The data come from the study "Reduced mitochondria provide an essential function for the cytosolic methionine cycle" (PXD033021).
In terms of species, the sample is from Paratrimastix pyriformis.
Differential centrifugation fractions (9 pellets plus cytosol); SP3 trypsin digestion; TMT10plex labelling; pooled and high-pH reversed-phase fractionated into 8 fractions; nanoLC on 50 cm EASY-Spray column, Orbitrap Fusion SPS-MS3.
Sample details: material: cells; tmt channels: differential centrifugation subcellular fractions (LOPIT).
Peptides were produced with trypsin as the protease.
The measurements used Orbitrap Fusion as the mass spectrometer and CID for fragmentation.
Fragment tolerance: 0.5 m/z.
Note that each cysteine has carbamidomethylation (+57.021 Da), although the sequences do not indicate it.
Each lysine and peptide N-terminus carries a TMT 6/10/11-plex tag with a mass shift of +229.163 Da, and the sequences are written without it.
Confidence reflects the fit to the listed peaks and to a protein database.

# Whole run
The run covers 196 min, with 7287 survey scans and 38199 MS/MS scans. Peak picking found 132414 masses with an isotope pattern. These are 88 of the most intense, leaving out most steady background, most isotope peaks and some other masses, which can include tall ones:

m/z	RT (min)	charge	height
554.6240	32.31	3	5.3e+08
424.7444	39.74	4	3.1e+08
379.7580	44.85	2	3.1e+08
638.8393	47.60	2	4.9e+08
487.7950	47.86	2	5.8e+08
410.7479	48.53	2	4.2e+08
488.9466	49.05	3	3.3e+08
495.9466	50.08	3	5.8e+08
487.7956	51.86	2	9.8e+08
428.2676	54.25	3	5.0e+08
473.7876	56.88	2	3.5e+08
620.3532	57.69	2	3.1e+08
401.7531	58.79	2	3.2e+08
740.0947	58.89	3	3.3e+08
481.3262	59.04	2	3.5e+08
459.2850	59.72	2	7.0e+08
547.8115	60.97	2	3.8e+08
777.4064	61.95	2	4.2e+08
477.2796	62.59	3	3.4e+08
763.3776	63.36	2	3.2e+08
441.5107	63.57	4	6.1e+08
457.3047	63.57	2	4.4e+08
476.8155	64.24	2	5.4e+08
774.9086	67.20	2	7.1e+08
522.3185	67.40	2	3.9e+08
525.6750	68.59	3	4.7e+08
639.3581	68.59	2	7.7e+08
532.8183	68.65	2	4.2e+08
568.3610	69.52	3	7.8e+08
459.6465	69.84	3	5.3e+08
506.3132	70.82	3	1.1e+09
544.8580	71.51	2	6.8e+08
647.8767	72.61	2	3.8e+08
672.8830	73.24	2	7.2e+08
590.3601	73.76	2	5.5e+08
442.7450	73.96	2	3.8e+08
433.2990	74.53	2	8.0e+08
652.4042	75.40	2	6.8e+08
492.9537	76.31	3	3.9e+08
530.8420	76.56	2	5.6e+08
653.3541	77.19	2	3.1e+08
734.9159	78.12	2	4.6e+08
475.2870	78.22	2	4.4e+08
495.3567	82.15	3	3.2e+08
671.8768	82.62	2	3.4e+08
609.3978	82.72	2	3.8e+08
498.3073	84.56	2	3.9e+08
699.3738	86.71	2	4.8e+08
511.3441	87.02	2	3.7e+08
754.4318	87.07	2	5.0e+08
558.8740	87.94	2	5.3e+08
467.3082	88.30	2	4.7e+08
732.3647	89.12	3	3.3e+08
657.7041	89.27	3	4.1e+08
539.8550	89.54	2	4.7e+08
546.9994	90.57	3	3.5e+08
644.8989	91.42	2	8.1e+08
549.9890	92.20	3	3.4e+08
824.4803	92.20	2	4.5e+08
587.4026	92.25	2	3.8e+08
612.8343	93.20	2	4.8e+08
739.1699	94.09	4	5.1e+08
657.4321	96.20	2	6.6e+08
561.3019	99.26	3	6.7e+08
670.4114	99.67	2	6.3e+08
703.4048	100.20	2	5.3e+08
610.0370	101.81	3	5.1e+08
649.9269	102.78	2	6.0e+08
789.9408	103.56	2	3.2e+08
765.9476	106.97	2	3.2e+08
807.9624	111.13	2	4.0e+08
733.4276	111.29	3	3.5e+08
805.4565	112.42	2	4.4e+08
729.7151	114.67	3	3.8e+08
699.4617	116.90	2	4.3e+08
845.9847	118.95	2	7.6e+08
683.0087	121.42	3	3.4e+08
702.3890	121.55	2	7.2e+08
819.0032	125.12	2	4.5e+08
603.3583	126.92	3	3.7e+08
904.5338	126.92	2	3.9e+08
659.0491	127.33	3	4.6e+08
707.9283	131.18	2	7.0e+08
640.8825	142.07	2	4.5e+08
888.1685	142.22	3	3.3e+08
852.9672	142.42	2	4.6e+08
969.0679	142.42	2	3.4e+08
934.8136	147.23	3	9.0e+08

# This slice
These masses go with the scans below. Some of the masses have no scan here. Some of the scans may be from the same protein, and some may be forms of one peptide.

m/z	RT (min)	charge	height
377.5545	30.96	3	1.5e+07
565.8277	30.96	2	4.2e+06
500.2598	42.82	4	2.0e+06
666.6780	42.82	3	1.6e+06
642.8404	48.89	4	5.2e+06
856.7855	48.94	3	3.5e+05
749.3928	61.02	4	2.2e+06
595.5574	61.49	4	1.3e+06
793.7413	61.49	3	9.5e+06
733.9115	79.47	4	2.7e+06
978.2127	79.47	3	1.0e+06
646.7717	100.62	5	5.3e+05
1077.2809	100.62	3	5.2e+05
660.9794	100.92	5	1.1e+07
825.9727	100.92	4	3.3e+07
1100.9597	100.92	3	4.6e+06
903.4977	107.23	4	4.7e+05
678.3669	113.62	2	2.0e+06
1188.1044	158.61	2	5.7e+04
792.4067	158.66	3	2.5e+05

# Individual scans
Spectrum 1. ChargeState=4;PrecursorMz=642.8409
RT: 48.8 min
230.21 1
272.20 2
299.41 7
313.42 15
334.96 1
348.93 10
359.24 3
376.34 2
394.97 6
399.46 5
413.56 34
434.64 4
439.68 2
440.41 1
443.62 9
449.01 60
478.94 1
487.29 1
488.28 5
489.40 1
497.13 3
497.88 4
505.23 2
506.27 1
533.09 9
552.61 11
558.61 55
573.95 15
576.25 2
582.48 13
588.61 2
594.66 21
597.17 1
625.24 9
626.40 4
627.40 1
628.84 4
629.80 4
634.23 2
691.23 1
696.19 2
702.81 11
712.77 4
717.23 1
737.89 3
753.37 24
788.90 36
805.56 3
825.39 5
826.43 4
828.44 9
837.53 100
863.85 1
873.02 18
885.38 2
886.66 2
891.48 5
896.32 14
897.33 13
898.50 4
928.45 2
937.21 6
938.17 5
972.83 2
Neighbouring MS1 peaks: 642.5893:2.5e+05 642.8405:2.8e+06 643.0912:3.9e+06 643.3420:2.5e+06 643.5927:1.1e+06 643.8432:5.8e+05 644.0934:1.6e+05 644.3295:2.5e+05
Explained peaks:
  505.23 y2
  634.23 y3
  702.81 y8^2
  753.37 y9^2
  788.90 y10^2
  558.61 y11^3
  937.21 y13^2
  625.24 b3
  313.42 b3^2
  348.93 b4^2
  825.39 b5
  413.56 b5^2
  896.32 b6
  449.01 b6^2
  533.09 b8^2
  594.66 b12^3
  828.44 y11-NH3^2 or y11-H2O^2
  626.40 b3 isotope
Rank 1: EEHAEAPATEEKPGEEK
How sure: near certain

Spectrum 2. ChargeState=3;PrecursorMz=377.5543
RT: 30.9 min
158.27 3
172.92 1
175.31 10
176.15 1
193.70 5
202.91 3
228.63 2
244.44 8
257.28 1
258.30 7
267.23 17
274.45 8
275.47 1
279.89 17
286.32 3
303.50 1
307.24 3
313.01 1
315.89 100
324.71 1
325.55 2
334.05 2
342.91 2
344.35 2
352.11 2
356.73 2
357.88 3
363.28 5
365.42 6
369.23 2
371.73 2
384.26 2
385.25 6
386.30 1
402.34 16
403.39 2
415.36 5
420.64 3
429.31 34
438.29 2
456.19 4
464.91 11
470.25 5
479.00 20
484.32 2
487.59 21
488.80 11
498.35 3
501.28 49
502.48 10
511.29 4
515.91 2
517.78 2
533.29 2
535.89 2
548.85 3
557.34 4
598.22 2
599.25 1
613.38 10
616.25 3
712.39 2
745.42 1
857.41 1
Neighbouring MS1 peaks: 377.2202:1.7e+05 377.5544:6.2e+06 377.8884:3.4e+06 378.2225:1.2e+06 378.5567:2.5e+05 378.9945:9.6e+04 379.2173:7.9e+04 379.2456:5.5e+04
Explained peaks:
  175.31 y1
  274.45 y2
  402.34 y3
  501.28 y4
  193.70 b1^2
  258.30 b2^2
  315.89 b3^2
  365.42 b4^2
  429.31 b5^2
  479.00 b6^2
  158.27 y1-NH3
  384.26 y3-H2O
  498.35 b2-NH3
  613.38 b3-NH3
  487.59 a2
  403.39 y3 isotope
Rank 1: REDVQVR
How sure: near certain

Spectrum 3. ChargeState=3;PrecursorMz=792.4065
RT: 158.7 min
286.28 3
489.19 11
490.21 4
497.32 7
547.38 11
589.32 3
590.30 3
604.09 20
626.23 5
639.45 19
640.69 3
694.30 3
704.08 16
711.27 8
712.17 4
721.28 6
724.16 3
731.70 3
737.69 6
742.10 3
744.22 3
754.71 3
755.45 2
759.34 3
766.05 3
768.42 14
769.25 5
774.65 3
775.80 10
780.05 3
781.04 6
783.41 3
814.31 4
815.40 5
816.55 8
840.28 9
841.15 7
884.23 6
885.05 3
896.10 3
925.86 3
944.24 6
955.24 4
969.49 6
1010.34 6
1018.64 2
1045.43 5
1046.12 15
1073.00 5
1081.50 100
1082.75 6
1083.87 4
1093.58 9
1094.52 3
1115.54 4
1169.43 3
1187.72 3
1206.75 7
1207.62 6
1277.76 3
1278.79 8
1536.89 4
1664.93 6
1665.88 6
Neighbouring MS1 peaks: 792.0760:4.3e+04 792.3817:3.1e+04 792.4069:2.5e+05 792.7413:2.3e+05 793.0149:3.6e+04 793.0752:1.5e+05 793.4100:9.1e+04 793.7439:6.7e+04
Explained peaks:
  286.28 y3
  711.27 y7
  840.28 y8
  969.49 y9
  1169.43 y11
  1093.58 b8
  547.38 b8^2
  1206.75 b9
  604.09 b9^2
  1277.76 b10
  639.45 b10^2
  704.08 b11^2
  768.42 b12^2
  1664.93 b13
  1081.50 b18^2
  694.30 y7-NH3
  712.17 y7 isotope
  1094.52 b8 isotope
  1207.62 b9 isotope
  1665.88 b13 isotope
Rank 1: IGTNMYALLAEEEPQEAAPV
How sure: very likely

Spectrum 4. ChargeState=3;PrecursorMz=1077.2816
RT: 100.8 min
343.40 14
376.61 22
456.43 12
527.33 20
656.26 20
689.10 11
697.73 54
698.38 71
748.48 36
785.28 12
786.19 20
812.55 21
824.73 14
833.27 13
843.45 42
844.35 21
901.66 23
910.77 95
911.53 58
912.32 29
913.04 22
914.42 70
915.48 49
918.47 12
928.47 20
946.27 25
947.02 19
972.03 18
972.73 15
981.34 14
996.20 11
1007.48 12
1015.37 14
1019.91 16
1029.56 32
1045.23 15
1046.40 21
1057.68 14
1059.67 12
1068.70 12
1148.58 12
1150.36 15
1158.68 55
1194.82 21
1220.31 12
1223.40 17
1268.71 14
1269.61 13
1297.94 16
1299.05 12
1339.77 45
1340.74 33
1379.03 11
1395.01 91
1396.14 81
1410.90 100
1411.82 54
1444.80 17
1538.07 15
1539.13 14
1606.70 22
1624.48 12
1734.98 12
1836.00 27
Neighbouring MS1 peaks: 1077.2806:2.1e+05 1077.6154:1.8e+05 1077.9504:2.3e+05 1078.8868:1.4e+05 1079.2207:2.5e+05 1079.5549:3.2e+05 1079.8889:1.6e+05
Explained peaks:
  843.45 y6
  1297.94 y8
  1395.01 y9
  748.48 y10^2
  812.55 y11^2
  910.77 y13^2
  946.27 y14^2
  1046.40 y16^2
  1158.68 y18^2
  1223.40 y19^2
  343.40 b1
  456.43 b2
  527.33 b3
  914.42 b6
  1268.71 b9
  1339.77 b10
  1410.90 b11
  1734.98 b14
  1836.00 b15
  918.47 b15^2
  972.73 y15-H2O^2
  1379.03 y22-H2O^2
  844.35 y6 isotope
  915.48 b6 isotope
  1269.61 b9 isotope
  1299.05 y8 isotope
  1340.74 b10 isotope
  1396.14 y9 isotope
  1411.82 b11 isotope
Rank 1: LLAEEEPQEAAPVQTPPKPVAAEK
How sure: near certain

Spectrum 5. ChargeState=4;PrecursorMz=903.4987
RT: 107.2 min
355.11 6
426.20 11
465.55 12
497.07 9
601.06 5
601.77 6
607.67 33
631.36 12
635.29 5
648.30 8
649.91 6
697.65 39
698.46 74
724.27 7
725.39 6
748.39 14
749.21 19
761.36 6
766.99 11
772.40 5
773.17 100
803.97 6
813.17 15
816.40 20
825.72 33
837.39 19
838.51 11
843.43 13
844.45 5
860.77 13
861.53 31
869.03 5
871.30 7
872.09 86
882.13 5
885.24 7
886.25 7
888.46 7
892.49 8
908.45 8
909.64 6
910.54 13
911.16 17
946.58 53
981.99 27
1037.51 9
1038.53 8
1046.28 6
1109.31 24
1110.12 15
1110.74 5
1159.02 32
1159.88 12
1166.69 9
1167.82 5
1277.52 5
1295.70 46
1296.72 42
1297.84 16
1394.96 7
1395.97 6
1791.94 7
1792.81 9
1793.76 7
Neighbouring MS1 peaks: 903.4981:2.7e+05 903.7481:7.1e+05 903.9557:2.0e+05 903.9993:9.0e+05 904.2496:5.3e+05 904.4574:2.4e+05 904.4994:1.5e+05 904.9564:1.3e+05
Against scan 4, the neutral mass is about 381.14 Da heavier. Recurring here: scan 4's y6, y9, y10^2, y13^2, y16^2 and y18^2. Shifted by that mass: that scan's b1 to 724.27 (b4 here), b2 to 837.39 (b5 here), b3 to 908.45 (b6 here), b6 to 1295.70 (b9 here), b11 to 1791.94 (b14 here).
Explained peaks:
  843.43 y6
  601.06 y7^2
  1394.96 y9
  748.39 y10^2
  910.54 y13^2
  607.67 y13^3
  631.36 y14^3
  981.99 y15^2
  1046.28 y16^2
  1159.02 y18^2
  773.17 y18^3
  724.27 b4
  837.39 b5
  908.45 b6
  1037.51 b7
  1166.69 b8
  1295.70 b9
  860.77 b13^2
  1791.94 b14
  1109.31 b18^2
  766.99 y18-H2O^3
  1277.52 b9-H2O
  697.65 y16^3 or y9^2
  838.51 b5 isotope
  844.45 y6 isotope
  909.64 b6 isotope
  1167.82 b8 isotope
  1296.72 b9 isotope
  1395.97 y9 isotope
  1792.81 b14 isotope
Rank 1: M[Oxidation]YALLAEEEPQEAAPVQTPPKPVAAEK
How sure: near certain

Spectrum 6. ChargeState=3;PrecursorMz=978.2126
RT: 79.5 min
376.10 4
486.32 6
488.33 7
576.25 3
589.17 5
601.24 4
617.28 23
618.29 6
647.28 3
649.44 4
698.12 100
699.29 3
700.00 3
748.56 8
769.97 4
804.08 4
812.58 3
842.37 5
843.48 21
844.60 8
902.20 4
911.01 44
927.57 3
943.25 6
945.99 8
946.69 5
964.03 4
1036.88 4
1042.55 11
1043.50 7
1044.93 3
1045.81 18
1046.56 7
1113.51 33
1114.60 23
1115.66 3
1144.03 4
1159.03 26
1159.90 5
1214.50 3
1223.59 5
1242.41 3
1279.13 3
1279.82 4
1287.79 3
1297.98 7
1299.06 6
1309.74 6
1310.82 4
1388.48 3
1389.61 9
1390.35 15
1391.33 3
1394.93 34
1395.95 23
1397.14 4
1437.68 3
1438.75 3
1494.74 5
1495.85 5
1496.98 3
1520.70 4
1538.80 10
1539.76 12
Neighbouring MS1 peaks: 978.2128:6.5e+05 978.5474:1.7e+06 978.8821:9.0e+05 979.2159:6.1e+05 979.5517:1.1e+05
Relative to scan 4, the neutral mass is about 297.21 Da lighter. The peaks in common include scan 4's y6, y8, y9, y10^2, y11^2, y13^2 and y18^2. Moved by the same mass: that scan's b6 to 617.28 (b3 here), b10 to 1042.55 (b7 here), b11 to 1113.51 (b8 here), b14 to 1437.68 (b11 here), b15 to 1538.80 (b12 here).
Explained peaks:
  843.48 y6
  1297.98 y8
  1394.93 y9
  748.56 y10^2
  812.58 y11^2
  911.01 y13^2
  1159.03 y18^2
  1287.79 y20^2
  617.28 b3
  842.37 b5
  1042.55 b7
  1113.51 b8
  1309.74 b10
  1437.68 b11
  1538.80 b12
  769.97 b12^2
  1045.81 b15^2
  698.12 y16^3 or y9^2
  618.29 b3 isotope
  844.60 y6 isotope
  1043.50 b7 isotope
  1114.60 b8 isotope
  1299.06 y8 isotope
  1310.82 b10 isotope
  1395.95 y9 isotope
  1539.76 b12 isotope
Rank 1: EEEPQEAAPVQTPPKPVAAEK
How sure: near certain

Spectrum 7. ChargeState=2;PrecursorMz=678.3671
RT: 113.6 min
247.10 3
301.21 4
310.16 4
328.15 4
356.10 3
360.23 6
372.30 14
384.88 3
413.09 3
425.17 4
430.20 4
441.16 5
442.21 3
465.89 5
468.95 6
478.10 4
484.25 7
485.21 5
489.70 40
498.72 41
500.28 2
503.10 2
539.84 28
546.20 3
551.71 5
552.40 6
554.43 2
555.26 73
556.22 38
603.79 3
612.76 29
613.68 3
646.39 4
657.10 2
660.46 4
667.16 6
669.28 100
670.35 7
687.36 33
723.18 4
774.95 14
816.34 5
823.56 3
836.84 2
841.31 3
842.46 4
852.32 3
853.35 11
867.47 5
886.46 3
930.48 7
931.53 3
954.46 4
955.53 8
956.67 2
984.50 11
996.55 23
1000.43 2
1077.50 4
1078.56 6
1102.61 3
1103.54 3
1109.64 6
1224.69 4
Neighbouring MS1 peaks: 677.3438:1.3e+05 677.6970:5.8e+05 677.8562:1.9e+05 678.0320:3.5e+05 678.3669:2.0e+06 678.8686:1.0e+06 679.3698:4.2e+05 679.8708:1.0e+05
Explained peaks:
  247.10 y2
  360.23 y3
  687.36 y6
  816.34 y7
  984.50 y9
  301.21 b1
  372.30 b2
  867.47 b7
  996.55 b8
  1109.64 b9
  1224.69 b10
  669.28 prec-H2O^2
Rank 1: AAPAEPTELDL
How sure: near certain

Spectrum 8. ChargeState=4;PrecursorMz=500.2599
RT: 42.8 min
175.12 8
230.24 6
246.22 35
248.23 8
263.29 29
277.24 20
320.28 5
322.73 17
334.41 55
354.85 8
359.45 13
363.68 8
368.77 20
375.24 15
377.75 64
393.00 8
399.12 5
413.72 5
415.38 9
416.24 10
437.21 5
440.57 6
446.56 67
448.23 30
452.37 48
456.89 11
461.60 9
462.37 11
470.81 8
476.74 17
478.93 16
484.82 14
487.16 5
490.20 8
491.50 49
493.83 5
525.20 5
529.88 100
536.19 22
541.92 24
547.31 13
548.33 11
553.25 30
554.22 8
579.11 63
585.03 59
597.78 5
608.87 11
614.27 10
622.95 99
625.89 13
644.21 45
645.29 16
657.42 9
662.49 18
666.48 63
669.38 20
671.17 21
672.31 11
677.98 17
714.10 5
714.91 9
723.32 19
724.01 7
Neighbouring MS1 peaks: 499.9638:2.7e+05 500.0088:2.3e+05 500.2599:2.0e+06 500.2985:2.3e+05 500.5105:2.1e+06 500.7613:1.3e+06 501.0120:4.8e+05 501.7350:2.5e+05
Explained peaks:
  175.12 y1
  246.22 y2
  375.24 y3
  490.20 y4
  547.31 y5
  644.21 y6
  322.73 y6^2
  529.88 y8^2
  622.95 y9^2
  666.48 y10^2
  723.32 y11^2
  416.24 b2
  553.25 b3
  277.24 b3^2
  377.75 b5^2
  470.81 b6^2
  677.98 b8^2
  452.37 b8^3
  585.03 b12^3
  525.20 a3
  554.22 b3 isotope
  645.29 y6 isotope
Rank 1: EGHNSWGKPGDEAR
How sure: near certain

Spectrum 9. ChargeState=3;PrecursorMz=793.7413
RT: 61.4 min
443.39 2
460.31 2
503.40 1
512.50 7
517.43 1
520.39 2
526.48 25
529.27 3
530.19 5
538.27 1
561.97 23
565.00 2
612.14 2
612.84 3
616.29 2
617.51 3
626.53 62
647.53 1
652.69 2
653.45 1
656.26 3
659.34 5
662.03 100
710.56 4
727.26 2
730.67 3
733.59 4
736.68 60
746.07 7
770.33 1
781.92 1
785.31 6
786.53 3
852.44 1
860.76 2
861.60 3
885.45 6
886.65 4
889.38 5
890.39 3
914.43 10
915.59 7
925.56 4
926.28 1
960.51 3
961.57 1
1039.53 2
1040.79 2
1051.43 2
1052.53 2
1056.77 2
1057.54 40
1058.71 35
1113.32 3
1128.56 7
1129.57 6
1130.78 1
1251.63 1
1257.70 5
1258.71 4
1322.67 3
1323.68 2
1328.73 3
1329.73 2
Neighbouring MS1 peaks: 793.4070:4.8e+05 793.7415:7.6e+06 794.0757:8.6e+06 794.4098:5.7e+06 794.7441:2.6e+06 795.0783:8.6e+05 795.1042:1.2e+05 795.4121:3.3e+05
Explained peaks:
  530.19 y3
  659.34 y4
  889.38 y6
  1057.54 y8
  1128.56 y9
  1257.70 y10
  1328.73 y11
  785.31 b5
  914.43 b6
  561.97 b8^2
  626.53 b9^2
  1322.67 b10
  662.03 b10^2
  746.07 b12^2
  925.56 b15^2
  736.68 b16^3
  1039.53 y8-H2O
  526.48 b7^2 or y13-H2O^3
  890.39 y6 isotope
  1129.57 y9 isotope
  1258.71 y10 isotope
  1323.68 b10 isotope
  1329.73 y11 isotope
Rank 1: ETPVEEHAEAPATEEKPG
How sure: near certain

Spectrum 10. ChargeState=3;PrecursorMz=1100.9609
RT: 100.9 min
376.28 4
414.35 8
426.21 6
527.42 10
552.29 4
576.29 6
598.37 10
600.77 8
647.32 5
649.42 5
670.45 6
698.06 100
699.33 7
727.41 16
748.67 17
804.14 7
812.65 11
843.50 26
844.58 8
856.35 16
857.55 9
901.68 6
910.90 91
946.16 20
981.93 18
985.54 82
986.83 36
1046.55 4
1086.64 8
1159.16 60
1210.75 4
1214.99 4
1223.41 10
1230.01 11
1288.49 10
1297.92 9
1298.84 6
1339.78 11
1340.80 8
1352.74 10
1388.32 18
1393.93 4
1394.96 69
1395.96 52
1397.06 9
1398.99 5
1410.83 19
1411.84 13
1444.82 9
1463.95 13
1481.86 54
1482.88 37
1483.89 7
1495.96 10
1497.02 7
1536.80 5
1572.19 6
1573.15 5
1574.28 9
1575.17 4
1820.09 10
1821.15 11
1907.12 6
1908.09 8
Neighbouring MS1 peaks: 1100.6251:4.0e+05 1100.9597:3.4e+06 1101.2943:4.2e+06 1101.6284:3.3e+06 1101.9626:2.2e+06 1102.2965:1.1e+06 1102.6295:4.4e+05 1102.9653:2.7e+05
Relative to scan 4, this peptide measures about 71.04 Da heavier. The peaks in common include that scan's y8, y9, y10^2, y11^2, y13^2, y14^2, y18^2 and y19^2. Moved by the same mass: scan 4's b1 to 414.35 (b2 here), b2 to 527.42 (b3 here), b3 to 598.37 (b4 here), b6 to 985.54 (b7 here), b9 to 1339.78 (b10 here).
Explained peaks:
  376.28 y1
  576.29 y3
  647.32 y4
  843.50 y6
  1297.92 y8
  649.42 y8^2
  1394.96 y9
  1495.96 y10
  748.67 y10^2
  812.65 y11^2
  1820.09 y13
  910.90 y13^2
  946.16 y14^2
  981.93 y15^2
  1159.16 y18^2
  1223.41 y19^2
  414.35 b2
  527.42 b3
  598.37 b4
  727.41 b5
  985.54 b7
  1210.75 b9
  1339.78 b10
  670.45 b10^2
  1410.83 b11
  1481.86 b12
  1907.12 b16
  1230.01 b19^2
  1398.99 b23^2
  901.68 y13-H2O^2
  698.06 y16^3 or y9^2
  844.58 y6 isotope
  1298.84 y8 isotope
  1340.80 b10 isotope
  1395.96 y9 isotope
  1411.84 b11 isotope
  1482.88 b12 isotope
  1497.02 y10 isotope
  1821.15 y13 isotope
  1908.09 b16 isotope
Rank 1: ALLAEEEPQEAAPVQTPPKPVAAEK
How sure: near certain

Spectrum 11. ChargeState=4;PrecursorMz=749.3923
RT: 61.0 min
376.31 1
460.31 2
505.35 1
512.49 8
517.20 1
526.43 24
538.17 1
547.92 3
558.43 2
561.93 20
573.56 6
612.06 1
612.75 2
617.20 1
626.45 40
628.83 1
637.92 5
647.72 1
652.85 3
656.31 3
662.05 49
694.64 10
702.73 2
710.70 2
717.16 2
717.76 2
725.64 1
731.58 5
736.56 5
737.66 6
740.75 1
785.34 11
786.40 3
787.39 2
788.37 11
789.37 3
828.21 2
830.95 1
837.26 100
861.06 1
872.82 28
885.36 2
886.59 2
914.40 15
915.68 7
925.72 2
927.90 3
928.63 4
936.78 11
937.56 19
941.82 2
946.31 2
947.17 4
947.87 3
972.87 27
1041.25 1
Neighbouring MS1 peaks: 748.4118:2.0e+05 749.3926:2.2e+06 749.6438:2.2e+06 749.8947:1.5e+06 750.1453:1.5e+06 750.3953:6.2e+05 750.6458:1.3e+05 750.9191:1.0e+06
Relative to scan 1, the neutral mass is about 426.21 Da heavier. The peaks in common include that scan's y13^2. Shifted by that mass, divided by the ion's charge: scan 1's b3^2 to 526.43 (b7^2 here), b4^2 to 561.93 (b8^2 here), b5^2 to 626.45 (b9^2 here), b6^2 to 662.05 (b10^2 here).
Explained peaks:
  637.92 y7^2
  837.26 y11^2
  872.82 y12^2
  936.78 y13^2
  972.87 y14^2
  694.64 y15^3
  460.31 b2
  656.31 b4
  785.34 b5
  914.40 b6
  526.43 b7^2
  561.93 b8^2
  626.45 b9^2
  662.05 b10^2
  925.72 b15^2
  652.85 b10-H2O^2
  788.37 y5 or y10^2
  786.40 b5 isotope
Rank 1: ETPVEEHAEAPATEEKPGEEK
How sure: near certain

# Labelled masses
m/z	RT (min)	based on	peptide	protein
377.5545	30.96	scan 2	REDVQVR	Hyaluronan/mRNA-binding protein domain-containing protein (A0ABQ8U5Z8)
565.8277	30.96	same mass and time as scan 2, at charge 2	REDVQVR	Hyaluronan/mRNA-binding protein domain-containing protein (A0ABQ8U5Z8)
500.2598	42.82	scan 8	EGHNSWGKPGDEAR	Hyaluronan/mRNA-binding protein domain-containing protein (A0ABQ8U5Z8)
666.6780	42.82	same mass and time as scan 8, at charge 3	EGHNSWGKPGDEAR	Hyaluronan/mRNA-binding protein domain-containing protein (A0ABQ8U5Z8)
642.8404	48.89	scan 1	EEHAEAPATEEKPGEEK	Hyaluronan/mRNA-binding protein domain-containing protein (A0ABQ8U5Z8)
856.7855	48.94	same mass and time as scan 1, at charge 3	EEHAEAPATEEKPGEEK	Hyaluronan/mRNA-binding protein domain-containing protein (A0ABQ8U5Z8)
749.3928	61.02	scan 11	ETPVEEHAEAPATEEKPGEEK	Hyaluronan/mRNA-binding protein domain-containing protein (A0ABQ8U5Z8)
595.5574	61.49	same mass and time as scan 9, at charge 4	ETPVEEHAEAPATEEKPG	Hyaluronan/mRNA-binding protein domain-containing protein (A0ABQ8U5Z8)
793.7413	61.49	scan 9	ETPVEEHAEAPATEEKPG	Hyaluronan/mRNA-binding protein domain-containing protein (A0ABQ8U5Z8)
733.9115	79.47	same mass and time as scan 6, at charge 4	EEEPQEAAPVQTPPKPVAAEK	Hyaluronan/mRNA-binding protein domain-containing protein (A0ABQ8U5Z8)
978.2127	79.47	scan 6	EEEPQEAAPVQTPPKPVAAEK	Hyaluronan/mRNA-binding protein domain-containing protein (A0ABQ8U5Z8)
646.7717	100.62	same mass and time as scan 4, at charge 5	LLAEEEPQEAAPVQTPPKPVAAEK	Hyaluronan/mRNA-binding protein domain-containing protein (A0ABQ8U5Z8)
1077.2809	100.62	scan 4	LLAEEEPQEAAPVQTPPKPVAAEK	Hyaluronan/mRNA-binding protein domain-containing protein (A0ABQ8U5Z8)
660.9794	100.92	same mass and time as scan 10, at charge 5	ALLAEEEPQEAAPVQTPPKPVAAEK	Hyaluronan/mRNA-binding protein domain-containing protein (A0ABQ8U5Z8)
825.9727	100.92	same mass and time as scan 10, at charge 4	ALLAEEEPQEAAPVQTPPKPVAAEK	Hyaluronan/mRNA-binding protein domain-containing protein (A0ABQ8U5Z8)
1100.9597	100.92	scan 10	ALLAEEEPQEAAPVQTPPKPVAAEK	Hyaluronan/mRNA-binding protein domain-containing protein (A0ABQ8U5Z8)
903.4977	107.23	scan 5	M[Oxidation]YALLAEEEPQEAAPVQTPPKPVAAEK	Hyaluronan/mRNA-binding protein domain-containing protein (A0ABQ8U5Z8)
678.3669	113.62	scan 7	AAPAEPTELDL	Hyaluronan/mRNA-binding protein domain-containing protein (A0ABQ8U5Z8)
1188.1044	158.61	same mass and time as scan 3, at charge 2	IGTNMYALLAEEEPQEAAPV	Hyaluronan/mRNA-binding protein domain-containing protein (A0ABQ8U5Z8)
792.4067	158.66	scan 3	IGTNMYALLAEEEPQEAAPV	Hyaluronan/mRNA-binding protein domain-containing protein (A0ABQ8U5Z8)

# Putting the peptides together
- Scans 1, 2, 3, 4, 5, 6, 7, 8, 9, 10 and 11: 11 peptides of Hyaluronan/mRNA-binding protein domain-containing protein (PAPYR_10430, A0ABQ8U5Z8). These scans cover residues 5-35, 70-76 and 97-142 of its 308 residues.